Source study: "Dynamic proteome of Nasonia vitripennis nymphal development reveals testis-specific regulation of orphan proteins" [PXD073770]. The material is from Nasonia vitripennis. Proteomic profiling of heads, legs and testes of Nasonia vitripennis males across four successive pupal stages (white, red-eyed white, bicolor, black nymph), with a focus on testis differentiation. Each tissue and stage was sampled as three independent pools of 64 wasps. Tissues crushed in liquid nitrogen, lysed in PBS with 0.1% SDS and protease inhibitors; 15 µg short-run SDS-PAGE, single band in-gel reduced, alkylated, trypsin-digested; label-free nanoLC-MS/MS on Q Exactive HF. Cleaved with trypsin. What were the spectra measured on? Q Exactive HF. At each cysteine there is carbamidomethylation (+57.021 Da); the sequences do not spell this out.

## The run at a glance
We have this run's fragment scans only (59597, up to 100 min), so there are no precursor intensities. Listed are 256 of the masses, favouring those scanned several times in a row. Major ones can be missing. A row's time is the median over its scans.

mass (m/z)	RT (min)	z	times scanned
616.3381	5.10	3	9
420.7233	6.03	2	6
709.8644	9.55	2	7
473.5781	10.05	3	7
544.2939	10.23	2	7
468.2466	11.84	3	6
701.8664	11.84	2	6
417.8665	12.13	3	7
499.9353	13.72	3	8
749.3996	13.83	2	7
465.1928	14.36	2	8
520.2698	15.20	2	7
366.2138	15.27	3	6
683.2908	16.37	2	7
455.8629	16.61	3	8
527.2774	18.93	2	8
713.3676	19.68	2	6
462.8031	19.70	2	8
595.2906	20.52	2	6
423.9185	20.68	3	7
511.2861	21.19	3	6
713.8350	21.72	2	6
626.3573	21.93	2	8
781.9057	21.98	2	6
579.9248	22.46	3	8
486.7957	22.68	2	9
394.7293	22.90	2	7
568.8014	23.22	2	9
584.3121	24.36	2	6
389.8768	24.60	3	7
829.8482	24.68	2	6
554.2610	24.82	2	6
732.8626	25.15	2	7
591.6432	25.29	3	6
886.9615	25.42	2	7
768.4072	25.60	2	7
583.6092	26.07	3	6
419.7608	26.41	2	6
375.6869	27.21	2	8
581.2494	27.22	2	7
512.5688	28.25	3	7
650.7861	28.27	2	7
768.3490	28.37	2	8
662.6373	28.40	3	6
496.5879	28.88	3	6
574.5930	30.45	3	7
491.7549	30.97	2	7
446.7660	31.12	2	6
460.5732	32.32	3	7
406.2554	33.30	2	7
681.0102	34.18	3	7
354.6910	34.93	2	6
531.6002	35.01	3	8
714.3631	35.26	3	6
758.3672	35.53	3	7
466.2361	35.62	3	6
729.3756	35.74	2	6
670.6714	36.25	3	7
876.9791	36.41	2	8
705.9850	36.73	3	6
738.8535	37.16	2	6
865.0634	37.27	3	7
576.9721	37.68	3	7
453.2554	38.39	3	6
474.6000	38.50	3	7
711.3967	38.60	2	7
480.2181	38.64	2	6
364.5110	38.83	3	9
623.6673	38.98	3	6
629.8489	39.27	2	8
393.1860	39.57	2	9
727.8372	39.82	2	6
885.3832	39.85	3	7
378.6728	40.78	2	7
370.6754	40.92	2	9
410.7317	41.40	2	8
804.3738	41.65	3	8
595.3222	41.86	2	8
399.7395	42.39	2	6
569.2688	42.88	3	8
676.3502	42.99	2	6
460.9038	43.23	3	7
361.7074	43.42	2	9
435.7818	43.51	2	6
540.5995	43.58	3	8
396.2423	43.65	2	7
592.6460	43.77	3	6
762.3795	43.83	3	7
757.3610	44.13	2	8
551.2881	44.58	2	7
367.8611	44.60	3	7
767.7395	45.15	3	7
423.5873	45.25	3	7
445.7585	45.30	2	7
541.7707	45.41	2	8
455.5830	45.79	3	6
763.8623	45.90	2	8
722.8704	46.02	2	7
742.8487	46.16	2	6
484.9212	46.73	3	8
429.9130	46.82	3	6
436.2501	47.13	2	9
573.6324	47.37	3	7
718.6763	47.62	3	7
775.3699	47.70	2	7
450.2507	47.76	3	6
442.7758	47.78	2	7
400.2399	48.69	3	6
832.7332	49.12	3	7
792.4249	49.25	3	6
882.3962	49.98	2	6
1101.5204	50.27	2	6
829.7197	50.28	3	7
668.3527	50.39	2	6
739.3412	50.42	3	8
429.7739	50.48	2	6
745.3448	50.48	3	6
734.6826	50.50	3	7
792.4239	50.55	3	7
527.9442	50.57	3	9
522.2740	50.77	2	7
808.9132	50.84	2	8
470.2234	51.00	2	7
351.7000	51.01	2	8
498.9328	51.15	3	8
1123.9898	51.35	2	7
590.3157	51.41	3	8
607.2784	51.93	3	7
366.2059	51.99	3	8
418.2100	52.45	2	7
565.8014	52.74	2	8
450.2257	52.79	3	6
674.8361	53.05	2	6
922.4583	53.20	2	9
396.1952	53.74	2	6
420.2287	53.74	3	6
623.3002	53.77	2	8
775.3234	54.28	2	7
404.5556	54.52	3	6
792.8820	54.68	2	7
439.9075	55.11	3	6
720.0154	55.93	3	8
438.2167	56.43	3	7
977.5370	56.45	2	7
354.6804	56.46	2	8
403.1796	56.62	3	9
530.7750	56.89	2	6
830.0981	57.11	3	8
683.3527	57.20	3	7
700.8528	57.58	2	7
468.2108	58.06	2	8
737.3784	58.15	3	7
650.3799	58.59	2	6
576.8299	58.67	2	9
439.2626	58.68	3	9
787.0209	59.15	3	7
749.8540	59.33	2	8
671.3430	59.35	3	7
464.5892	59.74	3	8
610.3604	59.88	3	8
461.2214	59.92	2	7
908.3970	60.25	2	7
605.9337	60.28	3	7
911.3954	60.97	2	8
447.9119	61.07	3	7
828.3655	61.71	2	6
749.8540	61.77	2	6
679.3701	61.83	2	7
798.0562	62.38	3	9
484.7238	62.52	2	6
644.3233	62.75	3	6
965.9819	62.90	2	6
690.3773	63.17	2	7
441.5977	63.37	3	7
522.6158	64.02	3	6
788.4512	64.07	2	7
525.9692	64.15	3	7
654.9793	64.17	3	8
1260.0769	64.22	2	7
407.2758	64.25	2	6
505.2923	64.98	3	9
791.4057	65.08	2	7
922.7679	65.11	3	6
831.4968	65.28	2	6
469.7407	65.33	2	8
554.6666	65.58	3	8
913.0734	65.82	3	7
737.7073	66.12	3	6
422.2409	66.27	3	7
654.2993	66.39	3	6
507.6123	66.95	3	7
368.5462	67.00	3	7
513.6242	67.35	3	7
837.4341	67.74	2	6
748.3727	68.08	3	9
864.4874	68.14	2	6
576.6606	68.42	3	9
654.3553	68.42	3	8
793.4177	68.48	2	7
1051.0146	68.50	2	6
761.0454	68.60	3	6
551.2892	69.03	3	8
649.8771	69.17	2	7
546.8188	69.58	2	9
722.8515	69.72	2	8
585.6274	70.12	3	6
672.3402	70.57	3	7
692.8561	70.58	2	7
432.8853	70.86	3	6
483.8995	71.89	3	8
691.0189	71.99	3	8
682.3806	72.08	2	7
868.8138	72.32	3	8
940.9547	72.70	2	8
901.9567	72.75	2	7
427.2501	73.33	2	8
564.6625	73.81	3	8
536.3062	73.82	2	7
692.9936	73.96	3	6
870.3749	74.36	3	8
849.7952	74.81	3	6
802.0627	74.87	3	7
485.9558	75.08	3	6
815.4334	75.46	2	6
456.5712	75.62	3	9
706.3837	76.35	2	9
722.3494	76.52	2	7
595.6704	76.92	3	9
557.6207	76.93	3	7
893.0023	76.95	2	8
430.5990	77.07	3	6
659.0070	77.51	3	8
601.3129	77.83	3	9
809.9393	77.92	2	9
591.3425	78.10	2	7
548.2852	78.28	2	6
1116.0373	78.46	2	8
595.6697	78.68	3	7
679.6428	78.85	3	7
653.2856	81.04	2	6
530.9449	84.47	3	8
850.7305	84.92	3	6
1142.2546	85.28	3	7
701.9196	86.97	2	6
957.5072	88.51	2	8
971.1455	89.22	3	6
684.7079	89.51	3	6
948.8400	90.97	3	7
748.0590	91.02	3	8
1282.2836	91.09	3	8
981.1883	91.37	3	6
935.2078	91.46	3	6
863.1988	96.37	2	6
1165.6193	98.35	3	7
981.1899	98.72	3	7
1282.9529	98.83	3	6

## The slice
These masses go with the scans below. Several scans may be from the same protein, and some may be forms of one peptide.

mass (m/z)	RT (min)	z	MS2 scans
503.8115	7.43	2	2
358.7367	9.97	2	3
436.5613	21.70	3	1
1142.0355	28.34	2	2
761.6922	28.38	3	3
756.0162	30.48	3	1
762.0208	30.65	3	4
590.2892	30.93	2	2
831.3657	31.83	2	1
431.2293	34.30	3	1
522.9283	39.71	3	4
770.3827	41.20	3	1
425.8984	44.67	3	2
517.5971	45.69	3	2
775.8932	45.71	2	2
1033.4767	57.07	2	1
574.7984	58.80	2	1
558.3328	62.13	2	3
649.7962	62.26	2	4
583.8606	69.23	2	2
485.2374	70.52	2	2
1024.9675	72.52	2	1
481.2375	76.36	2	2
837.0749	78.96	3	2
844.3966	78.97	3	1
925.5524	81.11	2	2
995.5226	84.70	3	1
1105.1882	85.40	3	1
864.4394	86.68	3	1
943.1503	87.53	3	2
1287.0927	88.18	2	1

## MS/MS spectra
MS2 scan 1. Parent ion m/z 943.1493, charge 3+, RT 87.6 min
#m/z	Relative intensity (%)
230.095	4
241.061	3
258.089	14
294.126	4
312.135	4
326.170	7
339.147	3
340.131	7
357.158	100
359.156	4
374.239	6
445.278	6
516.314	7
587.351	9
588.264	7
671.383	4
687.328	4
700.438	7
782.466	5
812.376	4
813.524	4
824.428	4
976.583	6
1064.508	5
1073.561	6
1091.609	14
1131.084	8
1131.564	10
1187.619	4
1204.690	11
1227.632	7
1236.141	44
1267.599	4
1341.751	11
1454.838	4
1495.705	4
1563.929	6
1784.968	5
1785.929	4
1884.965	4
Possible sequences:
- CPVPLDFDVSNELHLDYIIAAANLK	very high, 99%
Protein: E1 ubiquitin-activating enzyme (A0A7M7T829)
Peak identities: [(357.158, "b3"), (1236.141, "y22++"), (258.089, "b2"), (1091.609, "y10"), (1341.751, "y12"), (1204.690, "y11"), (587.351, "y6"), (1131.084, "y20++"), (1227.632, "y22-NH3++"), (588.264, "int(PLDFD)"), (700.438, "y7"), (516.314, "y5"), (326.170, "int(PLD)"), (445.278, "y4"), (1073.561, "y19++"), (374.239, "y3"), (976.583, "y9"), (1784.968, "y16"), (1064.508, "b18++"), (824.428, "y22+++"), (1187.619, "y21++"), (813.524, "y8"), (812.376, "b14++"), (1454.838, "y13"), (671.383, "y12++"), (230.095, "a2"), (339.147, "b3-H2O")]

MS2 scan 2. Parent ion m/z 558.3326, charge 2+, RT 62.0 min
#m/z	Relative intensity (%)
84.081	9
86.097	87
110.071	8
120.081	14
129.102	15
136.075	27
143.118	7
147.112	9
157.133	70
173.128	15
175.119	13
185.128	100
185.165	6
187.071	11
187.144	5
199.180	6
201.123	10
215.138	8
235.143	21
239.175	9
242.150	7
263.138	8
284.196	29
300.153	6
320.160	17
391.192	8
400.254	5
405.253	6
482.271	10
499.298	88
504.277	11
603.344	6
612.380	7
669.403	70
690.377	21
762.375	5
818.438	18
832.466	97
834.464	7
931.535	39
Possible sequences:
- AIVYGIPINR	very high, 99%
Protein: E1 ubiquitin-activating enzyme (A0A7M7T829)
Peak identities: [(185.128, "b2"), (832.466, "y7"), (499.298, "y4"), (86.097, "Imm-L/I"), (669.403, "y6"), (157.133, "a2"), (931.535, "y8"), (284.196, "b3"), (136.075, "Imm-Y"), (235.143, "int(VY-CO)"), (320.160, "int(VYG)"), (175.119, "y1"), (504.277, "b5"), (482.271, "y4-NH3"), (263.138, "int(VY)"), (612.380, "y5")]

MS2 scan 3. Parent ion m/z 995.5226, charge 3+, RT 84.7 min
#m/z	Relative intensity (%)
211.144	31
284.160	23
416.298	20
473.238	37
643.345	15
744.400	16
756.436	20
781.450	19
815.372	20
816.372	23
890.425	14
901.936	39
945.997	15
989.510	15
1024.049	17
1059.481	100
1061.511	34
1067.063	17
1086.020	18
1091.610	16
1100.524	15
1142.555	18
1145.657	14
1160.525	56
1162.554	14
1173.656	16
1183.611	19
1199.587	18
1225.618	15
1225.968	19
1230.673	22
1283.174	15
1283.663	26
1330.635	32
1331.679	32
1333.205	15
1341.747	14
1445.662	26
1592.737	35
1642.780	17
Possible sequences:
- RCPVPLDFDVSNELHLDYIIAAANLK isolated at M+1	high, 90%
Protein: E1 ubiquitin-activating enzyme (A0A7M7T829)
Peak identities: [(1199.587, "b10"), (1142.555, "b19++"), (1086.020, "b18++"), (1642.780, "b14"), (1091.610, "y10"), (1225.618, "b21-H2O++"), (989.510, "precursor-NH3+++"), (1100.524, "b9"), (1341.747, "y12"), (890.425, "b15++")]

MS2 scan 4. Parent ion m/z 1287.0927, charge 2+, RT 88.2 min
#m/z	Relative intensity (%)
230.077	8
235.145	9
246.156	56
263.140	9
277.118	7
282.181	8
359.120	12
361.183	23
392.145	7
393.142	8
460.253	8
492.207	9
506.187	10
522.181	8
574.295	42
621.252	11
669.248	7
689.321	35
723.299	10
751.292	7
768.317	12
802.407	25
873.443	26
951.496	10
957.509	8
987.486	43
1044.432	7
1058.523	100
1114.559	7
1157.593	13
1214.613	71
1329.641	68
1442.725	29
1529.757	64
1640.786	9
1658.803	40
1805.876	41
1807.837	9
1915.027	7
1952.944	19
Possible sequences:
- VYNDEFFESLDGVANALDNVDAR	very high, 99%
Protein: E1 ubiquitin-activating enzyme (A0A7M7T829)
Peak identities: [(1058.523, "y10"), (1214.613, "y12"), (1329.641, "y13"), (1529.757, "y15"), (246.156, "y2"), (987.486, "y9"), (574.295, "y5"), (1805.876, "y17"), (1658.803, "y16"), (689.321, "y6"), (1442.725, "y14"), (873.443, "y8"), (802.407, "y7"), (361.183, "y3"), (1952.944, "y18"), (1157.593, "y11"), (359.120, "int(NDE)"), (768.317, "b6"), (621.252, "b5"), (506.187, "int(NDEF)"), (1640.786, "y16-H2O"), (492.207, "b4"), (263.140, "b2"), (235.145, "a2"), (522.181, "int(YNDE)"), (460.253, "y4"), (393.142, "int(YND)"), (230.077, "int(ND)"), (392.145, "int(DEF)"), (277.118, "int(EF)"), (1044.432, "b8"), (751.292, "b6-NH3")]

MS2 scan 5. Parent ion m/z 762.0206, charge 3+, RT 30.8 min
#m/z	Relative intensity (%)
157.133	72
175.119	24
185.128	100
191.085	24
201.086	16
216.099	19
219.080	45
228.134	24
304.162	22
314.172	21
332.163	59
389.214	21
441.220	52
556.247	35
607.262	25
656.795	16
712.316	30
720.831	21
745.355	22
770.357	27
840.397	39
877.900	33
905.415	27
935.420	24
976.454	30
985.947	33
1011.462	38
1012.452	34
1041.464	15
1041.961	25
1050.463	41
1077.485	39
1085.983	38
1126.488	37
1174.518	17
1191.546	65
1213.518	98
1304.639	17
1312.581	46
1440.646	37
Possible sequences:
- IAETDSQVQVSN[Deamidated]GNGNIDHER	moderate, 75%
- IAETDSQVQVSNGN[Deamidated]GNIDHER	very low, 20%
Protein: E1 ubiquitin-activating enzyme (A0A7M7T829)
Peak identities under the best match: [(185.128, "b2"), (1213.518, "y11"), (157.133, "a2"), (441.220, "y3"), (1312.581, "y12"), (1050.463, "y19++"), (840.397, "y7"), (1011.462, "y9"), (1085.983, "y20++"), (1126.488, "y10"), (1440.646, "y13"), (556.247, "y4"), (877.900, "y16++"), (985.947, "y18++"), (712.316, "y13-NH3++"), (770.357, "y14++"), (607.262, "y11++"), (1041.961, "y19-NH3++"), (175.119, "y1"), (935.420, "y17++"), (228.134, "int(QV)"), (304.162, "y2"), (720.831, "y13++"), (314.172, "b3"), (216.099, "int(SQ)"), (201.086, "int(AE)"), (656.795, "y12++"), (1041.464, "y19-H2O++")]

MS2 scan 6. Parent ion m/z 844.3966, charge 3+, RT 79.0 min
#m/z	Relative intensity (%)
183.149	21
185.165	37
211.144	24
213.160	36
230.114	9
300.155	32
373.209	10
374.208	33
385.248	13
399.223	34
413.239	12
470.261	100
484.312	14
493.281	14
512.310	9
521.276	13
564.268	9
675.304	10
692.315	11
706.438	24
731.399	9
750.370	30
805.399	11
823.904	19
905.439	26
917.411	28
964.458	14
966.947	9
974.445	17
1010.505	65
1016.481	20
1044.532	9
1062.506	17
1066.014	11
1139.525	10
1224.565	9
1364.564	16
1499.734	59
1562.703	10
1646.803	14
Possible sequences:
- GNTQVVVPFLTESYSSSQDPPEK with a sodium ion in place of a proton (+21.982 Da) (unlocalised)	low, 40%
- another sequence or form	low, 60%
Protein: E1 ubiquitin-activating enzyme (A0A7M7T829), if the peptide is right
Peak identities: [(470.261, "y4"), (917.411, "y16++"), (1016.481, "y18++"), (974.445, "y9"), (1066.014, "y19++"), (373.209, "y3"), (966.947, "y17++")]

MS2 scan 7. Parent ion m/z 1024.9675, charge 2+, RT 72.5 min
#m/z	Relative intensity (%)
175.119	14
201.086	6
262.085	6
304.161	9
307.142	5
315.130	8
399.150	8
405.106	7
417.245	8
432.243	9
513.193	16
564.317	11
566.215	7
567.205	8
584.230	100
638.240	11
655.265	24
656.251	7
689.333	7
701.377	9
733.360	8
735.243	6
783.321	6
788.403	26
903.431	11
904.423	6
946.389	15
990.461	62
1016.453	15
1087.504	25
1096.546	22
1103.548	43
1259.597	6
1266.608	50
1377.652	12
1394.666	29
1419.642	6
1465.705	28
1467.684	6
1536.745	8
Possible sequences:
- [Gln->pyro-Glu]-QSAENAAQYISDSHFIER	very high, 99%
Protein: E1 ubiquitin-activating enzyme (A0A7M7T829)
Peak identities: [(584.230, "b6"), (990.461, "y8"), (1266.608, "y10"), (1103.548, "y9"), (1394.666, "y11"), (1465.705, "y12"), (788.403, "y6"), (655.265, "b7"), (513.193, "b5"), (946.389, "b9"), (1016.453, "precursor-NH3++"), (175.119, "y1"), (1377.652, "y11-NH3"), (903.431, "y7"), (564.317, "y4"), (638.240, "b7-NH3"), (701.377, "y5"), (304.161, "y2"), (399.150, "b4"), (733.360, "y12++"), (315.130, "int(AEN)"), (567.205, "b6-NH3"), (417.245, "y3"), (1536.745, "y13"), (566.215, "b6-H2O"), (783.321, "b8"), (201.086, "int(AE)")]

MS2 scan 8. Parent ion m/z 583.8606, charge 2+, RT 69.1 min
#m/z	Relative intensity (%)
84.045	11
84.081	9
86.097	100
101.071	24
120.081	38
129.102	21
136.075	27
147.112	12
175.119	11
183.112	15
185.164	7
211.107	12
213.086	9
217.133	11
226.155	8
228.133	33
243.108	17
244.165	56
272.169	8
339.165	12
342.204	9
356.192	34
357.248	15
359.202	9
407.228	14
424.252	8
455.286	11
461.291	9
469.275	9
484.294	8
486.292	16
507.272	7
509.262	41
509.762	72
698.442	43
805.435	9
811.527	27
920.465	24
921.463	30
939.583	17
Possible sequences:
- LNQLLVELPK	very high, 99%
Protein: E1 ubiquitin-activating enzyme (A0A7M7T829)
Peak identities: [(86.097, "Imm-L/I"), (244.165, "y2"), (698.442, "y6"), (356.192, "b3"), (228.133, "b2"), (811.527, "y7"), (101.071, "Imm-Q"), (129.102, "y1-H2O"), (939.583, "y8"), (243.108, "int(NQ)"), (486.292, "y4"), (357.248, "y3"), (339.165, "b3-NH3"), (211.107, "b2-NH3"), (147.112, "y1"), (84.045, "Imm-E-H2O"), (455.286, "int(LLVE)"), (342.204, "int(LVE)"), (461.291, "y8-H2O++"), (469.275, "b4"), (84.081, "Imm-K-NH3"), (226.155, "y2-H2O")]

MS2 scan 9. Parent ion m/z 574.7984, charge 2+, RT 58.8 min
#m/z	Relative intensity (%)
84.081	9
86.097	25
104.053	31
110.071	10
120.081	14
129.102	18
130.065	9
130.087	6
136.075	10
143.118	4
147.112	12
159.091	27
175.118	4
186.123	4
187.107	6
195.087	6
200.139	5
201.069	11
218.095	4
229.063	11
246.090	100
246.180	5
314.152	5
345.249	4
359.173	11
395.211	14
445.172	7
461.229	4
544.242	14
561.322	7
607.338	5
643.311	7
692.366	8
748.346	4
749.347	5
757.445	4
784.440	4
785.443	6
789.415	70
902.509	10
Possible sequences:
- MNLPMSEVVK isolated at M+1	very high, 99%
Protein: E1 ubiquitin-activating enzyme (A0A7M7T829)
Peak identities: [(246.090, "b2"), (789.415, "y7"), (104.053, "Imm-M"), (86.097, "Imm-L/I"), (129.102, "y1-H2O"), (544.242, "int(PMSEV)"), (395.211, "y7++"), (147.112, "y1"), (229.063, "b2-NH3"), (359.173, "b3"), (84.081, "Imm-K-NH3"), (692.366, "y6"), (561.322, "y5"), (445.172, "int(PMSE)"), (643.311, "int(PMSEVV)"), (130.087, "y1-NH3"), (246.180, "y2"), (218.095, "a2"), (345.249, "y3")]

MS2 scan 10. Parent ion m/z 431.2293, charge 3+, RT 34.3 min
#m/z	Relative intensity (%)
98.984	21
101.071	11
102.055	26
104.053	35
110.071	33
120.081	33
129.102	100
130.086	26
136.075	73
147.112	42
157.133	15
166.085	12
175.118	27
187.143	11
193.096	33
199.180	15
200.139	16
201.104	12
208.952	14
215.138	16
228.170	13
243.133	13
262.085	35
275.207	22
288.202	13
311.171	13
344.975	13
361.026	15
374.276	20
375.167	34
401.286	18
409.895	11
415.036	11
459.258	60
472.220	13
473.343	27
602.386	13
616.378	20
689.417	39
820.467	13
Possible sequences:
- M[Oxidation]NLPMSEVVKK	very high, 99%
Protein: E1 ubiquitin-activating enzyme (A0A7M7T829)
Peak identities: [(129.102, "y1-H2O"), (459.258, "y8++"), (147.112, "y1"), (689.417, "y6"), (104.053, "Imm-M"), (262.085, "b2"), (375.167, "b3"), (473.343, "y4"), (102.055, "Imm-E"), (130.086, "y1-NH3"), (275.207, "y2"), (374.276, "y3"), (311.171, "b3-CH4SO"), (472.220, "b4"), (602.386, "y5"), (409.895, "precursor-CH4SO+++")]

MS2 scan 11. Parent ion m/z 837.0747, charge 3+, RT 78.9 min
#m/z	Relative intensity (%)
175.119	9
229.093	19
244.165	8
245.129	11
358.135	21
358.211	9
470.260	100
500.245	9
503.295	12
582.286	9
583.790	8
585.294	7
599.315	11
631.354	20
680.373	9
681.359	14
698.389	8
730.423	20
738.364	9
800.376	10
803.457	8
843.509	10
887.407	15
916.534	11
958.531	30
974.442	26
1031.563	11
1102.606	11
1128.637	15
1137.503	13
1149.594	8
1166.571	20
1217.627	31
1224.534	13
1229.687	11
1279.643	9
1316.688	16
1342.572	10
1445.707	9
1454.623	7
Possible sequences:
- GNTQVVVPFLTESYSSSQDPPEK	very high, 99%
Protein: E1 ubiquitin-activating enzyme (A0A7M7T829)
Peak identities: [(470.260, "y4"), (974.442, "y9"), (887.407, "y8"), (681.359, "b7-NH3"), (1137.503, "y10"), (1224.534, "y11"), (599.315, "b6"), (245.129, "int(PF)"), (800.376, "y7"), (500.245, "b5"), (680.373, "b7-H2O"), (582.286, "b6-NH3"), (358.211, "int(PFL)"), (698.389, "b7"), (585.294, "y5"), (1454.623, "y13")]
Likely interfering peptide: LQVEHTVTEEITGIDLVQSQIR/3 at m/z 836.78, with y1 175.119, y4 503.295, y5 631.354, y6 730.423, y7 843.509, y8 958.531, y10 1128.637, b10 1166.571, y11 1229.687, b11 1279.643

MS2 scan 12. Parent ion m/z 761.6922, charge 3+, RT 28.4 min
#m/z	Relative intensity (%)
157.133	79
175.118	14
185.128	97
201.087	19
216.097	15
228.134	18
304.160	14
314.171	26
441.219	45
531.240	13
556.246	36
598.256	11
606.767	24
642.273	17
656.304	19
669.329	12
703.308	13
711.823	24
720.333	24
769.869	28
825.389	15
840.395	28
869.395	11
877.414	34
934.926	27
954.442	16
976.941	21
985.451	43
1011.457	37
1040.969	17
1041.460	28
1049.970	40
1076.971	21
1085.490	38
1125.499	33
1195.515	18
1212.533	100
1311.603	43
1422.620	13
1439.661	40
Possible sequences:
- IAETDSQVQVSNGNGNIDHER	very high, 99%
Protein: E1 ubiquitin-activating enzyme (A0A7M7T829)
Peak identities: [(1212.533, "y11"), (185.128, "b2"), (157.133, "a2"), (441.219, "y3"), (985.451, "y18++"), (1311.603, "y12"), (1049.970, "y19++"), (1439.661, "y13"), (1085.490, "y20++"), (1011.457, "y9"), (556.246, "y4"), (877.414, "y16++"), (1125.499, "y10"), (769.869, "y14++"), (1041.460, "y19-NH3++"), (840.395, "y7"), (934.926, "y17++"), (314.171, "b3"), (606.767, "y11++"), (711.823, "y13-NH3++"), (720.333, "y13++"), (976.941, "y18-NH3++"), (1076.971, "y20-NH3++"), (656.304, "y12++"), (201.087, "int(AE)"), (228.134, "int(QV)"), (1195.515, "y11-NH3"), (1040.969, "y19-H2O++"), (954.442, "y8"), (825.389, "y15-NH3++"), (216.097, "int(SQ)"), (175.118, "y1"), (304.160, "y2"), (1422.620, "y13-NH3"), (669.329, "y5"), (598.256, "y11-NH3++")]

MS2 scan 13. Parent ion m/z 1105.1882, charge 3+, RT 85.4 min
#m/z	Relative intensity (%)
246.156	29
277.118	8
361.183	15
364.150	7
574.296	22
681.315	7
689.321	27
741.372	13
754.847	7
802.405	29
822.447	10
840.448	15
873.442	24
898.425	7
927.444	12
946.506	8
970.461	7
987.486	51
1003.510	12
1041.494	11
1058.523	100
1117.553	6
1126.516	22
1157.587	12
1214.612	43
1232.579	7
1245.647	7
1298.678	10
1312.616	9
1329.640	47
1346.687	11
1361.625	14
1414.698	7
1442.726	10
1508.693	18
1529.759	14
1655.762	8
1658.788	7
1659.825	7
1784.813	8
Compared with scan 4, this peptide measures about 740.37 Da heavier. The peaks in common include scan 4's y9, y10, y11, y12, y13, y14, y15 and y16. Moved by the same mass: scan 4's b2 to 1003.510 (b9 here), b4 to 1232.579 (b11 here), b5 to 1361.625 (b12 here), b6 to 1508.693 (b13 here), b8 to 1784.813 (b15 here).
Possible sequences:
- VGPETEKVYNDEFFESLDGVANALDNVDAR	very high, 99%
Protein: E1 ubiquitin-activating enzyme (A0A7M7T829)
Peak identities: [(1058.523, "y10"), (987.486, "y9"), (1329.640, "y13"), (1214.612, "y12"), (246.156, "y2"), (802.405, "y7"), (689.321, "y6"), (873.442, "y8"), (574.296, "y5"), (1508.693, "b13"), (361.183, "y3"), (840.448, "b8"), (1361.625, "b12"), (1529.759, "y15"), (741.372, "b7"), (1157.587, "y11"), (1003.510, "b9"), (1041.494, "y19++"), (1442.726, "y14"), (1312.616, "y13-NH3"), (1784.813, "b15"), (277.118, "int(EF)"), (1655.762, "b14"), (1658.788, "y16"), (1232.579, "b11"), (681.315, "b12++"), (754.847, "b13++"), (364.150, "int(FES)"), (970.461, "y9-NH3"), (1117.553, "b10")]

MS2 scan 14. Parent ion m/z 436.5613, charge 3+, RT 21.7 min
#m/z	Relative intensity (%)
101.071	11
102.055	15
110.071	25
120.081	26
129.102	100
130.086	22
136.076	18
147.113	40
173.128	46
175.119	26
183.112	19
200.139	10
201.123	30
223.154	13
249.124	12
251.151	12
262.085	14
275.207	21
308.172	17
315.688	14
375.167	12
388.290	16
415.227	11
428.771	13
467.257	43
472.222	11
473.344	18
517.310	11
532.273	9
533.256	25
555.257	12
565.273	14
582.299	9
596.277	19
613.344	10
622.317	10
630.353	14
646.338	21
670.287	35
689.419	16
Compared with scan 10, this peptide measures about 16.00 Da heavier. The peaks in common include that scan's b2, b3, b4, y1, y2, y4 and y6. Shifted by that mass, divided by the ion's charge: that scan's y8++ to 467.257.
Possible sequences:
- M[Oxidation]NLPM[Oxidation]SEVVKK	very high, 99%
Protein: E1 ubiquitin-activating enzyme (A0A7M7T829)
Peak identities: [(129.102, "y1-H2O"), (467.257, "y8++"), (147.113, "y1"), (130.086, "y1-NH3"), (275.207, "y2"), (473.344, "y4"), (689.419, "y6"), (102.055, "Imm-E"), (262.085, "b2"), (555.257, "b5-CH4SO"), (375.167, "b3"), (472.222, "b4"), (415.227, "precursor-CH4SO+++")]

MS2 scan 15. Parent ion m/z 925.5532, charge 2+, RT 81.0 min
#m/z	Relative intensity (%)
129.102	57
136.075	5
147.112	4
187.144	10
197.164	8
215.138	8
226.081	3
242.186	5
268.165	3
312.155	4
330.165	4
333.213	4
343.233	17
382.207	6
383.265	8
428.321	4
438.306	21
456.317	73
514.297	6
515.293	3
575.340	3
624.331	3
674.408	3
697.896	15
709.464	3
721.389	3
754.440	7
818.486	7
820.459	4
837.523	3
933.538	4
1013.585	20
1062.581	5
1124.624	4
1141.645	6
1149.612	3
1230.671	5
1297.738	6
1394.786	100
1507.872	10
Possible sequences:
- TLKLPGVQPLEVLESVK	very high, 99%
Protein: E1 ubiquitin-activating enzyme (A0A7M7T829)
Peak identities: [(1394.786, "y13"), (456.317, "b4"), (129.102, "y1-H2O"), (438.306, "b4-H2O"), (1013.585, "y9"), (343.233, "b3"), (697.896, "y13++"), (187.144, "a2"), (1507.872, "y14"), (215.138, "b2"), (754.440, "y14++"), (818.486, "y15++"), (1141.645, "y10"), (1297.738, "y12"), (382.207, "int(PGVQ)"), (242.186, "int(LK)"), (1124.624, "y10-NH3"), (147.112, "y1"), (428.321, "a4"), (312.155, "int(LES-H2O)"), (333.213, "y3"), (330.165, "int(LES)"), (674.408, "y6"), (575.340, "y5"), (709.464, "b7"), (837.523, "b8"), (268.165, "int(LPG)")]

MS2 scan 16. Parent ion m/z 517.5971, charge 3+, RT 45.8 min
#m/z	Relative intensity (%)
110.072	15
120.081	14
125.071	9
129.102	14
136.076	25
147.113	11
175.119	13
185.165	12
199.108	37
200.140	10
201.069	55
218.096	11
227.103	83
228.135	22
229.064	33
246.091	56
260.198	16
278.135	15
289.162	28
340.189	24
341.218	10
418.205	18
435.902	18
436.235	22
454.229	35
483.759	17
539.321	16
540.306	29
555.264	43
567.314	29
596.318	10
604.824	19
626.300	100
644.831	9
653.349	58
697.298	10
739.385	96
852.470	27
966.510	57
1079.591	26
Possible sequences:
- MNPEINIIAHENR	very high, 99%
Protein: E1 ubiquitin-activating enzyme (A0A7M7T829)
Peak identities: [(626.300, "y5"), (739.385, "y6"), (227.103, "int(PE)"), (653.349, "y11++"), (966.510, "y8"), (246.091, "b2"), (555.264, "y4"), (199.108, "int(PE-CO)"), (454.229, "int(NPEI)"), (229.064, "b2-NH3"), (567.314, "int(PEINI)"), (540.306, "y9++"), (289.162, "y2"), (852.470, "y7"), (1079.591, "y9"), (340.189, "int(PEI)"), (436.235, "y11+++ 13C"), (228.135, "int(IN)"), (604.824, "y10++"), (435.902, "y11+++"), (418.205, "y3"), (483.759, "y8++"), (110.072, "Imm-H"), (278.135, "y4++"), (175.119, "y1"), (218.096, "a2"), (200.140, "int(IN-CO)"), (341.218, "int(INI)"), (644.831, "y11-NH3++")]

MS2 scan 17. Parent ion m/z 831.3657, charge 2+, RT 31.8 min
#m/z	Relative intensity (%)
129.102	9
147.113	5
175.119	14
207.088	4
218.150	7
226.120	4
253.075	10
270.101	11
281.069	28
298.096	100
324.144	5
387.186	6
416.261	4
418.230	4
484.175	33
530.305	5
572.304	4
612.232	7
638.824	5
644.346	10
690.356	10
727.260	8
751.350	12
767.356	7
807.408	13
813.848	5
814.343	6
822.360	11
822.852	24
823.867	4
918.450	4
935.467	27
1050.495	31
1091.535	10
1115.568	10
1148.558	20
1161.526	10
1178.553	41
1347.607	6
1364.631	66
Possible sequences:
- CHWQDQYNNQIR	very high, 99%
Protein: E1 ubiquitin-activating enzyme (A0A7M7T829)
Peak identities: [(298.096, "b2"), (1364.631, "y10"), (1178.553, "y9"), (484.175, "b3"), (1050.495, "y8"), (935.467, "y7"), (822.852, "precursor-NH3++"), (175.119, "y1"), (807.408, "y6"), (751.350, "y11++"), (822.360, "precursor-H2O++"), (270.101, "a2"), (1161.526, "y9-NH3"), (644.346, "y5"), (727.260, "b5"), (612.232, "b4"), (1347.607, "y10-NH3"), (530.305, "y4"), (324.144, "int(HW)"), (416.261, "y3")]
Likely interfering peptide: TGLDKGPQVGYEAEAK/2 at m/z 831.92, with y1 147.113, y2 218.150, b4 387.186, y4 418.230, b6 572.304, y7 767.356, y10 1091.535, y11 1148.558

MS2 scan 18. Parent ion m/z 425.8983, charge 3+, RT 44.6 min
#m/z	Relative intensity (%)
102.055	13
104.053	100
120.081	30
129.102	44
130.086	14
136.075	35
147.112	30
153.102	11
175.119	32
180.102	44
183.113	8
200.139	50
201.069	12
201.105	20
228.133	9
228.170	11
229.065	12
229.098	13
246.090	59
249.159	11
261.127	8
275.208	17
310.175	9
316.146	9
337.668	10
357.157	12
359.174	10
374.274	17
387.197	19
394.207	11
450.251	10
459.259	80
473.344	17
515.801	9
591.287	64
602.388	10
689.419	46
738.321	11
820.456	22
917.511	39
Compared with scan 10, the neutral mass is about 15.99 Da lighter. Recurring here: scan 10's y1, y2, y3, y4, y5, y6 and y8++. Moved by the same mass: that scan's b2 to 246.090, b3 to 359.174.
Possible sequences:
- MNLPMSEVVKK	very high, 99%
Protein: E1 ubiquitin-activating enzyme (A0A7M7T829)
Peak identities: [(104.053, "Imm-M"), (459.259, "y8++"), (246.090, "b2"), (200.139, "int(NL-CO)"), (689.419, "y6"), (129.102, "y1-H2O"), (917.511, "y8"), (147.112, "y1"), (820.456, "y7"), (201.105, "int(PM-CO)"), (275.208, "y2"), (473.344, "y4"), (374.274, "y3"), (130.086, "y1-NH3"), (102.055, "Imm-E"), (229.098, "int(PM)"), (229.065, "b2-NH3"), (228.170, "int(VK)"), (602.388, "y5"), (359.174, "b3"), (450.251, "y8-H2O++"), (228.133, "int(NL)"), (515.801, "y9++")]

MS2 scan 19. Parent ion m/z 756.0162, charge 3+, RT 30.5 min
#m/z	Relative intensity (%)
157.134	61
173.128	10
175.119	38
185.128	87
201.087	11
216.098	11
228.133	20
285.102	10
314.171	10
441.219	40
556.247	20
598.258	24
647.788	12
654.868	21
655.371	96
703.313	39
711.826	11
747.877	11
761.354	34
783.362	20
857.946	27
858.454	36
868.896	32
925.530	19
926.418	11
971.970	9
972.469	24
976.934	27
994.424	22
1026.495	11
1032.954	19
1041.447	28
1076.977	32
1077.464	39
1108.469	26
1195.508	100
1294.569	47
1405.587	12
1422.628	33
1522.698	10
Compared with scan 12, the neutral mass is about 17.03 Da lighter. The peaks in common include scan 12's b2, b3, y1, y3 and y4. Shifted by that mass, divided by the ion's charge: scan 12's y9 to 994.424, y10 to 1108.469, y11 to 1195.508, y11++ to 598.258, y12 to 1294.569.
Possible sequences:
- IAETDSQVQVSNGN[Ammonia-loss]GNIDHER	low, 50%
- IAETDSQVQVSNGNGN[Ammonia-loss]IDHER	very low, 10%
- IAETDSQVQVSN[Ammonia-loss]GNGNIDHER	very low, 10%
- another sequence or form	very low, 30%
Protein: E1 ubiquitin-activating enzyme (A0A7M7T829), if the peptide is right
Peak identities under the best match: [(1195.508, "y11"), (185.128, "b2"), (157.134, "a2"), (1294.569, "y12"), (441.219, "y3"), (703.313, "y13-NH3++"), (175.119, "y1"), (761.354, "y14++"), (1422.628, "y13"), (868.896, "y16++"), (1076.977, "y20++"), (1041.447, "y19++"), (976.934, "y18++"), (1108.469, "y10"), (598.258, "y11++"), (972.469, "b9"), (994.424, "y9"), (228.133, "int(QV)"), (783.362, "y6"), (556.247, "y4"), (1032.954, "y19-NH3++"), (1405.587, "y13-NH3"), (647.788, "y12++"), (201.087, "int(AE)"), (926.418, "y17++"), (711.826, "y13++"), (216.098, "int(SQ)"), (314.171, "b3")]

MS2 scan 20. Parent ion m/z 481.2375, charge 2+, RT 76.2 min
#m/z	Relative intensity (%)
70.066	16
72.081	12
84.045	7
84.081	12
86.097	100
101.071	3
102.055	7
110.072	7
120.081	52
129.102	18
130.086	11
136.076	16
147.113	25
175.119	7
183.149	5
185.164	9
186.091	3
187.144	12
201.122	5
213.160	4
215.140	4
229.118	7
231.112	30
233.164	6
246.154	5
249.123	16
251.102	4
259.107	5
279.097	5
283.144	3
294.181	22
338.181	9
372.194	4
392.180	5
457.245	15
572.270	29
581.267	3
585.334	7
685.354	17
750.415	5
Possible sequences:
- EFLDYFK	very high, 99%
Protein: E1 ubiquitin-activating enzyme (A0A7M7T829)
Peak identities: [(86.097, "Imm-L/I"), (120.081, "Imm-F"), (572.270, "y4"), (147.113, "y1"), (294.181, "y2"), (129.102, "y1-H2O"), (685.354, "y5"), (136.076, "Imm-Y"), (249.123, "a2"), (457.245, "y3"), (84.081, "Imm-K-NH3"), (130.086, "y1-NH3"), (84.045, "Imm-E-H2O"), (229.118, "int(LD)"), (102.055, "a1"), (279.097, "int(DY)"), (392.180, "int(LDY)"), (201.122, "int(LD-CO)"), (259.107, "b2-H2O"), (372.194, "b3-H2O"), (251.102, "int(DY-CO)")]

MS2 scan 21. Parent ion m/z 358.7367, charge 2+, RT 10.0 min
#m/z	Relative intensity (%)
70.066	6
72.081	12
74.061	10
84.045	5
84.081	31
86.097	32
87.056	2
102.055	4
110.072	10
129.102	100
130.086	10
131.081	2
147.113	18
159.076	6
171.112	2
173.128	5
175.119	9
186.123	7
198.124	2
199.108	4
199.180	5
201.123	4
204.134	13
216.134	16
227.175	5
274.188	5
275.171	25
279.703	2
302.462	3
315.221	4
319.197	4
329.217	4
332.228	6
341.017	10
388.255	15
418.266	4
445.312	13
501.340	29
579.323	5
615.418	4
Possible sequences:
- SKLIAGK	very high, 99%
Protein: E1 ubiquitin-activating enzyme (A0A7M7T829)
Peak identities: [(129.102, "y1-H2O"), (86.097, "Imm-L/I"), (84.081, "Imm-K-NH3"), (501.340, "y5"), (275.171, "y3"), (147.113, "y1"), (216.134, "b2"), (388.255, "y4"), (204.134, "y2"), (130.086, "y1-NH3"), (186.123, "y2-H2O"), (315.221, "y6++"), (329.217, "b3"), (199.108, "b2-NH3"), (198.124, "b2-H2O")]

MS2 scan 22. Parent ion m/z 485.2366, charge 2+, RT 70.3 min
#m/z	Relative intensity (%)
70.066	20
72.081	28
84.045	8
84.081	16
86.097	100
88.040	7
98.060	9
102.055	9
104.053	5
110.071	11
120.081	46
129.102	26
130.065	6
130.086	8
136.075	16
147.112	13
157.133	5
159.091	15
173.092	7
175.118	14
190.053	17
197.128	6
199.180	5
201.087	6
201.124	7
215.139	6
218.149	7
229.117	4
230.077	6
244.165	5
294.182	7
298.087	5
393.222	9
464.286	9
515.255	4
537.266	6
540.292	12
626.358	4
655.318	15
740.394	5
Possible sequences:
- DNFEGLFK	very high, 98%
Protein: E1 ubiquitin-activating enzyme (A0A7M7T829)
Peak identities: [(86.097, "Imm-L/I"), (120.081, "Imm-F"), (129.102, "y1-H2O"), (84.081, "Imm-K-NH3"), (147.112, "y1"), (464.286, "y4"), (102.055, "Imm-E"), (84.045, "Imm-E-H2O"), (130.086, "y1-NH3"), (88.040, "a1"), (294.182, "y2"), (230.077, "b2"), (740.394, "y6")]

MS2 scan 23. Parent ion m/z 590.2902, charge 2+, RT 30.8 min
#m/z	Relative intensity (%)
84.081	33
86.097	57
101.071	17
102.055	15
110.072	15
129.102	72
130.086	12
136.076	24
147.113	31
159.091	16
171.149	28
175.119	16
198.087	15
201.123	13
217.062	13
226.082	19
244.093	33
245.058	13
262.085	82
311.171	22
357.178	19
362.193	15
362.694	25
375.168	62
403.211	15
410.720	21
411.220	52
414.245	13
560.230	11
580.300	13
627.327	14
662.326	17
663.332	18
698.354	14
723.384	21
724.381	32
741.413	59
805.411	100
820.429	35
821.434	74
Against scan 10, the neutral mass is about 112.10 Da lighter. Shared peaks include scan 10's b2, b3 and y1. Shifted by that mass, divided by the ion's charge: scan 10's y8++ to 403.211 (y7++ here).
Possible sequences:
- M[Oxidation]NLPM[Oxidation]SEVVK	high, 90%
Protein: E1 ubiquitin-activating enzyme (A0A7M7T829)
Peak identities: [(805.411, "y7"), (262.085, "b2"), (129.102, "y1-H2O"), (375.168, "b3"), (741.413, "y7-CH4SO"), (86.097, "Imm-L/I"), (84.081, "Imm-K-NH3"), (147.113, "y1"), (311.171, "b3-CH4SO"), (403.211, "y7++"), (102.055, "Imm-E"), (198.087, "b2-CH4SO"), (245.058, "b2-NH3"), (130.086, "y1-NH3")]

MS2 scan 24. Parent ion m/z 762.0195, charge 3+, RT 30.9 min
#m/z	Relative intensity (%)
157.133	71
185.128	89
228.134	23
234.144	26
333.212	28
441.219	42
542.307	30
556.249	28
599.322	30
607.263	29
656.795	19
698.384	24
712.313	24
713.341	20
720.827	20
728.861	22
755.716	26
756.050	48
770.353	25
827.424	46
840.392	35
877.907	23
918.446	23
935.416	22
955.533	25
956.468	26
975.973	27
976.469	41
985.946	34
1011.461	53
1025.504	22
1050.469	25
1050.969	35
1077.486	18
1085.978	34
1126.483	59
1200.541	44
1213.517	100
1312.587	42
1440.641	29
Compared with scan 12, this peptide measures about 0.98 Da heavier. Recurring here: scan 12's b2, y3, y4, y7 and y9. Moved by the same mass, divided by the ion's charge: that scan's y10 to 1126.483, y11 to 1213.517, y11++ to 607.263, y12 to 1312.587, y12++ to 656.795.
Possible sequences:
- IAETDSQVQVSN[Deamidated]GNGNIDHER	very high, 98%
Protein: E1 ubiquitin-activating enzyme (A0A7M7T829)
Peak identities: [(1213.517, "y11"), (185.128, "b2"), (157.133, "a2"), (1126.483, "y10"), (1011.461, "y9"), (441.219, "y3"), (1312.587, "y12"), (840.392, "y7"), (1050.969, "y19++ 13C"), (1085.978, "y20++"), (985.946, "y18++"), (607.263, "y11++"), (1440.641, "y13"), (556.249, "y4"), (770.353, "y14++"), (1050.469, "y19++"), (712.313, "y13-NH3++"), (877.907, "y16++"), (228.134, "int(QV)"), (935.416, "y17++"), (720.827, "y13++"), (656.795, "y12++")]

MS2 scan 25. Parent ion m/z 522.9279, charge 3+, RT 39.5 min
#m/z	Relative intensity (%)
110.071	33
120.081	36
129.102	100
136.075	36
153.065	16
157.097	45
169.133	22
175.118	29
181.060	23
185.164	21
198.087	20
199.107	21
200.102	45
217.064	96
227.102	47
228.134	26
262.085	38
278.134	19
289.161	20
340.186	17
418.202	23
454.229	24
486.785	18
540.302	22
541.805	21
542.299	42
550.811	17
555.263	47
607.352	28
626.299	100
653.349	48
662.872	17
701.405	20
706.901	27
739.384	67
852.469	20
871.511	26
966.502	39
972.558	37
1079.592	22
Against scan 16, the neutral mass is about 15.99 Da heavier. The peaks in common include that scan's y4++, y5, y6, y7, y8, y9, y9++ and y11++. Shifted by that mass: that scan's b2 to 262.085.
Possible sequences:
- M[Oxidation]NPEINIIAHENR	very high, 99%
Protein: E1 ubiquitin-activating enzyme (A0A7M7T829)
Peak identities: [(626.299, "y5"), (739.384, "y6"), (653.349, "y11++"), (555.263, "y4"), (966.502, "y8"), (262.085, "b2"), (110.071, "Imm-H"), (175.118, "y1"), (454.229, "int(NPEI)"), (418.202, "y3"), (540.302, "y9++"), (1079.592, "y9"), (198.087, "b2-CH4SO"), (289.161, "y2"), (852.469, "y7"), (278.134, "y4++"), (340.186, "int(PEI)")]
Likely interfering peptide: GVAQIQTGLNNAVKR/3 at m/z 523.63, with b2 157.097, b3 228.134, y6 701.405, y8 871.511, y9 972.558

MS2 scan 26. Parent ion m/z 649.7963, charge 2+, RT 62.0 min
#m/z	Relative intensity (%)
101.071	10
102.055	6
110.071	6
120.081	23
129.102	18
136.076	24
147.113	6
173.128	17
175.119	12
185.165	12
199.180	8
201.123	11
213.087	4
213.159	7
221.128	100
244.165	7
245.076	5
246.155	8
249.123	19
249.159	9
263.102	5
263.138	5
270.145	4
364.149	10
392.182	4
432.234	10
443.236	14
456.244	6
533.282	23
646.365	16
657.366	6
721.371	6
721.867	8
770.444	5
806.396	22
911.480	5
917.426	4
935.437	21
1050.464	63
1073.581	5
Possible sequences:
- TFDECITWAR	very high, 99%
Protein: E1 ubiquitin-activating enzyme (A0A7M7T829)
Peak identities: [(221.128, "a2"), (1050.464, "y8"), (120.081, "Imm-F"), (533.282, "y4"), (806.396, "y6"), (935.437, "y7"), (249.123, "b2"), (646.365, "y5"), (175.119, "y1"), (364.149, "b3"), (432.234, "y3"), (246.155, "y2"), (102.055, "Imm-E"), (263.102, "int(FD)"), (245.076, "int(DE)"), (917.426, "y7-H2O")]

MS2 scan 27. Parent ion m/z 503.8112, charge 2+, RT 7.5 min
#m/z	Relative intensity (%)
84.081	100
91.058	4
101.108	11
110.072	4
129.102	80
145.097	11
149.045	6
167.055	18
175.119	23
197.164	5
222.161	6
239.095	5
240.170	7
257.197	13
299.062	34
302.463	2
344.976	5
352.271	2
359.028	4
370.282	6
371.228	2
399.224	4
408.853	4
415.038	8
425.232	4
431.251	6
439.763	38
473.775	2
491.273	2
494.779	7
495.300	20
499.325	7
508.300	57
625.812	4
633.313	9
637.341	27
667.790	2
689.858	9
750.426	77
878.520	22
Possible sequences:
- KKLEPHVR	very high, 99%
Protein: E1 ubiquitin-activating enzyme (A0A7M7T829)
Peak identities: [(84.081, "Imm-K-NH3"), (750.426, "y6"), (508.300, "y4"), (439.763, "y7++"), (637.341, "y5"), (175.119, "y1"), (878.520, "y7"), (495.300, "precursor-NH3++"), (257.197, "b2"), (101.108, "a1"), (499.325, "b4"), (240.170, "b2-NH3"), (370.282, "b3"), (431.251, "y7-NH3++"), (110.072, "Imm-H"), (491.273, "y4-NH3"), (371.228, "int(KLE)"), (352.271, "b3-H2O")]

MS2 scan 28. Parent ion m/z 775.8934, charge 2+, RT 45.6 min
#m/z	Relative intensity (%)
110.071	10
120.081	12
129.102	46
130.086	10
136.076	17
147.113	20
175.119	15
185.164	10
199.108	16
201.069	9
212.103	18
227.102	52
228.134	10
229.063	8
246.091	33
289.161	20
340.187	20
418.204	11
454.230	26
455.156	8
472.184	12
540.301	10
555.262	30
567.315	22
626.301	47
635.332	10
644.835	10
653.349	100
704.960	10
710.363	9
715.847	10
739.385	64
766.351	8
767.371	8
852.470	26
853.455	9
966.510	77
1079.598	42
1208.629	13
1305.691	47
Same neutral mass as scan 16, at another charge and at about the same time. The peaks in common include that scan's y4, y5, y6, y7, y8, y9, y9++ and y11++.
Possible sequences:
- MNPEINIIAHENR	very high, 99%
Protein: E1 ubiquitin-activating enzyme (A0A7M7T829)
Peak identities: [(653.349, "y11++"), (966.510, "y8"), (739.385, "y6"), (227.102, "int(PE)"), (626.301, "y5"), (1305.691, "y11"), (1079.598, "y9"), (246.091, "b2"), (555.262, "y4"), (852.470, "y7"), (454.230, "int(NPEI)"), (567.315, "int(PEINI)"), (340.187, "int(PEI)"), (289.161, "y2"), (212.103, "int(NP)"), (199.108, "int(PE-CO)"), (175.119, "y1"), (1208.629, "y10"), (472.184, "b4"), (418.204, "y3"), (228.134, "int(IN)"), (644.835, "y11-NH3++"), (110.071, "Imm-H"), (540.301, "y9++"), (229.063, "b2-NH3"), (767.371, "precursor-NH3++"), (455.156, "b4-NH3")]

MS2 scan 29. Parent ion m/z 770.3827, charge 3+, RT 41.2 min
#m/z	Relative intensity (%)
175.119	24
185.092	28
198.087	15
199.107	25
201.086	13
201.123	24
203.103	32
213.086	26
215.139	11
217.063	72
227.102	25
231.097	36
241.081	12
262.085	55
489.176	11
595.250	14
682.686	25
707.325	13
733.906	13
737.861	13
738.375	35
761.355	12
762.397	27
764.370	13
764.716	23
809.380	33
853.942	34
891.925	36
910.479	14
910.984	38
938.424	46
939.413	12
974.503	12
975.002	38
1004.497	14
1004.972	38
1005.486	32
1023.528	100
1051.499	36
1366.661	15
Possible sequences:
- M[Oxidation]NPEINIIAHENRVGPETEK isolated at M+2	high, 85%
- another sequence or form	very low, 15%
Protein: E1 ubiquitin-activating enzyme (A0A7M7T829)
Peak identities: [(1023.528, "y18++"), (262.085, "b2"), (910.984, "y16++ 13C"), (975.002, "y17++"), (853.942, "y15++"), (682.686, "y18+++"), (198.087, "b2-CH4SO"), (1366.661, "y12"), (910.479, "y16++")]

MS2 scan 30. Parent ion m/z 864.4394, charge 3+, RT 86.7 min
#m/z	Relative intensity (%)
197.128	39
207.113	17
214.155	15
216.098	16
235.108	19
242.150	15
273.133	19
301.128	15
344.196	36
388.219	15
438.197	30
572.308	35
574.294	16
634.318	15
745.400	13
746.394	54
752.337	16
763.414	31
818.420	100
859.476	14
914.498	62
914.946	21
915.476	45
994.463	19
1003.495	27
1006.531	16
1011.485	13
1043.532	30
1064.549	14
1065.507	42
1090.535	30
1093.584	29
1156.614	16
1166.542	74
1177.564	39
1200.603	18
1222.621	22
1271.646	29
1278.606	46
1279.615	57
Possible sequences:
- QLLFNFPPDQITSSGQPFWSGPK	high, 90%
Protein: E1 ubiquitin-activating enzyme (A0A7M7T829)
Peak identities: [(818.420, "y7"), (1279.615, "y12 13C"), (746.394, "b6-NH3"), (1278.606, "y12"), (1177.564, "y11"), (763.414, "b6"), (1090.535, "y10"), (438.197, "int(PPDQ)"), (1003.495, "y9"), (914.946, "y17++"), (1200.603, "b10"), (574.294, "y5"), (388.219, "y4"), (242.150, "b2"), (214.155, "a2"), (745.400, "b6-H2O")]

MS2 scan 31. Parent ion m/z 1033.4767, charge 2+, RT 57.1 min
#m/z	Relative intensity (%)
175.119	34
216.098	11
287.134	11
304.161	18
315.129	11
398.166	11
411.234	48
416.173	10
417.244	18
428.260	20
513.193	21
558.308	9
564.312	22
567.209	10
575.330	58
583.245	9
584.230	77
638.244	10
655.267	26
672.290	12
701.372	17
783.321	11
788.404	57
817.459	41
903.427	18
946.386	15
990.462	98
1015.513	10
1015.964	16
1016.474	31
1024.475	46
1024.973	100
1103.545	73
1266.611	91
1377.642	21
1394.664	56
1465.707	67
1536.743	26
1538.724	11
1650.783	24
Compared with scan 7, the neutral mass is about 17.02 Da heavier. Recurring here: that scan's y6, y7, y8, y9, y10, y11, y12 and y13. Shifted by that mass: that scan's b4 to 416.173, b7 to 672.290.
Possible sequences:
- QSAENAAQYISDSHFIER	high, 90%
Protein: E1 ubiquitin-activating enzyme (A0A7M7T829)
Peak identities: [(1024.973, "precursor-NH3++"), (990.462, "y8"), (1266.611, "y10"), (584.230, "b6-NH3"), (1103.545, "y9"), (1465.707, "y12"), (788.404, "y6"), (1394.664, "y11"), (1024.475, "precursor-H2O++"), (175.119, "y1"), (655.267, "b7-NH3"), (1536.743, "y13"), (1650.783, "y14"), (564.312, "y4"), (1377.642, "y11-NH3"), (513.193, "b5-NH3"), (903.427, "y7"), (304.161, "y2"), (417.244, "y3"), (701.372, "y5"), (946.386, "b9-NH3"), (672.290, "b7"), (287.134, "b3"), (216.098, "b2"), (398.166, "b4-H2O"), (783.321, "b8-NH3"), (315.129, "int(AEN)"), (416.173, "b4"), (583.245, "b6-H2O")]

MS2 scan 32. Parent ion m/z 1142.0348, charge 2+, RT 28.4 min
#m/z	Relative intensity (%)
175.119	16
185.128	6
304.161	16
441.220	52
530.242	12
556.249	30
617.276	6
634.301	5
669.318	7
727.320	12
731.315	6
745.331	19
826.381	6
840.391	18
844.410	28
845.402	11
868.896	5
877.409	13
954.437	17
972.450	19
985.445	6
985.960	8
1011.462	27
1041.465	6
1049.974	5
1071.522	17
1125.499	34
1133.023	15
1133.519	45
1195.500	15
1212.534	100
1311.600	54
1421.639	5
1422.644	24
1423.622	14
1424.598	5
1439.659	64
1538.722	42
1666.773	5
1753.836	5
Same neutral mass as scan 12, in a different charge state and at about the same time. Recurring here: scan 12's y9, y10, y11, y12, y13, y16++, y18++ and y19++.
Possible sequences:
- IAETDSQVQVSNGNGNIDHER	very high, 99%
Protein: E1 ubiquitin-activating enzyme (A0A7M7T829)
Peak identities: [(1212.534, "y11"), (1439.659, "y13"), (1311.600, "y12"), (441.220, "y3"), (1133.519, "precursor-NH3++"), (1538.722, "y14"), (1125.499, "y10"), (556.249, "y4"), (844.410, "b8"), (1011.462, "y9"), (1422.644, "y13-NH3"), (972.450, "b9"), (745.331, "b7"), (840.391, "y7"), (954.437, "y8"), (1071.522, "b10"), (175.119, "y1"), (304.161, "y2"), (1133.023, "precursor-H2O++"), (1195.500, "y11-NH3"), (877.409, "y16++"), (530.242, "b5"), (727.320, "b7-H2O"), (985.445, "y18++"), (826.381, "b8-H2O"), (617.276, "b6"), (185.128, "b2"), (1041.465, "y19-NH3++"), (1666.773, "y15"), (1049.974, "y19++"), (868.896, "y16-NH3++"), (1753.836, "y16"), (1421.639, "y13-H2O")]

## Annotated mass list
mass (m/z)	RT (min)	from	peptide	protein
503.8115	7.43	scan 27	KKLEPHVR	E1 ubiquitin-activating enzyme (A0A7M7T829)
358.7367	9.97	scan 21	SKLIAGK	E1 ubiquitin-activating enzyme (A0A7M7T829)
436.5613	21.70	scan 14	M[Oxidation]NLPM[Oxidation]SEVVKK	E1 ubiquitin-activating enzyme (A0A7M7T829)
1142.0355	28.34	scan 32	IAETDSQVQVSNGNGNIDHER	E1 ubiquitin-activating enzyme (A0A7M7T829)
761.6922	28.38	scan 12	IAETDSQVQVSNGNGNIDHER	E1 ubiquitin-activating enzyme (A0A7M7T829)
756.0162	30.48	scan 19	IAETDSQVQVSNGN[Ammonia-loss]GNIDHER (uncertain)	E1 ubiquitin-activating enzyme (A0A7M7T829), if the peptide is right
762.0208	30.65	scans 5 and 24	IAETDSQVQVSN[Deamidated]GNGNIDHER	E1 ubiquitin-activating enzyme (A0A7M7T829)
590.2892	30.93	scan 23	M[Oxidation]NLPM[Oxidation]SEVVK	E1 ubiquitin-activating enzyme (A0A7M7T829)
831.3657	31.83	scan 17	CHWQDQYNNQIR	E1 ubiquitin-activating enzyme (A0A7M7T829)
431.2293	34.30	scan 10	M[Oxidation]NLPMSEVVKK	E1 ubiquitin-activating enzyme (A0A7M7T829)
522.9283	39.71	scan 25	M[Oxidation]NPEINIIAHENR	E1 ubiquitin-activating enzyme (A0A7M7T829)
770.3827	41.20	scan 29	M[Oxidation]NPEINIIAHENRVGPETEK isolated at M+2	E1 ubiquitin-activating enzyme (A0A7M7T829)
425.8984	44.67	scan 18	MNLPMSEVVKK	E1 ubiquitin-activating enzyme (A0A7M7T829)
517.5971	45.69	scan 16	MNPEINIIAHENR	E1 ubiquitin-activating enzyme (A0A7M7T829)
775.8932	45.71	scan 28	MNPEINIIAHENR	E1 ubiquitin-activating enzyme (A0A7M7T829)
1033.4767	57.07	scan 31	QSAENAAQYISDSHFIER	E1 ubiquitin-activating enzyme (A0A7M7T829)
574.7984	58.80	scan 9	MNLPMSEVVK isolated at M+1	E1 ubiquitin-activating enzyme (A0A7M7T829)
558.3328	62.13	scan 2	AIVYGIPINR	E1 ubiquitin-activating enzyme (A0A7M7T829)
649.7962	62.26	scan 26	TFDECITWAR	E1 ubiquitin-activating enzyme (A0A7M7T829)
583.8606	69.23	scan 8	LNQLLVELPK	E1 ubiquitin-activating enzyme (A0A7M7T829)
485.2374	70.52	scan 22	DNFEGLFK	E1 ubiquitin-activating enzyme (A0A7M7T829)
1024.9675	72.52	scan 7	[Gln->pyro-Glu]-QSAENAAQYISDSHFIER	E1 ubiquitin-activating enzyme (A0A7M7T829)
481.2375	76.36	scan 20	EFLDYFK	E1 ubiquitin-activating enzyme (A0A7M7T829)
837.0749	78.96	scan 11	GNTQVVVPFLTESYSSSQDPPEK	E1 ubiquitin-activating enzyme (A0A7M7T829)
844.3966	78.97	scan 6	GNTQVVVPFLTESYSSSQDPPEK plus a sodium ion in place of a proton (+21.982 Da), site not determined (only a guess)	E1 ubiquitin-activating enzyme (A0A7M7T829), if the peptide is right
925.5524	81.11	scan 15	TLKLPGVQPLEVLESVK	E1 ubiquitin-activating enzyme (A0A7M7T829)
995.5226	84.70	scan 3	RCPVPLDFDVSNELHLDYIIAAANLK isolated at M+1	E1 ubiquitin-activating enzyme (A0A7M7T829)
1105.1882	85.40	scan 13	VGPETEKVYNDEFFESLDGVANALDNVDAR	E1 ubiquitin-activating enzyme (A0A7M7T829)
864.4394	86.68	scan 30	QLLFNFPPDQITSSGQPFWSGPK	E1 ubiquitin-activating enzyme (A0A7M7T829)
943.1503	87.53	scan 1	CPVPLDFDVSNELHLDYIIAAANLK	E1 ubiquitin-activating enzyme (A0A7M7T829)
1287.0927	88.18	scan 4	VYNDEFFESLDGVANALDNVDAR	E1 ubiquitin-activating enzyme (A0A7M7T829)

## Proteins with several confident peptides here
- Scans 1, 2, 3, 4, 5, 7, 8, 9, 10, 11, 12, 13, 14, 15, 16, 17, 18, 20, 21, 22, 23, 24, 25, 26, 27, 28, 29, 30, 31 and 32: 21 peptides of E1 ubiquitin-activating enzyme (A0A7M7T829). These scans cover residues 535-577, 601-623, 646-688, 698-778, 803-833, 881-887, 966-972, 1003-1013 and 1017-1024 of its 1050 residues. Scans 6 and 19 may belong here too.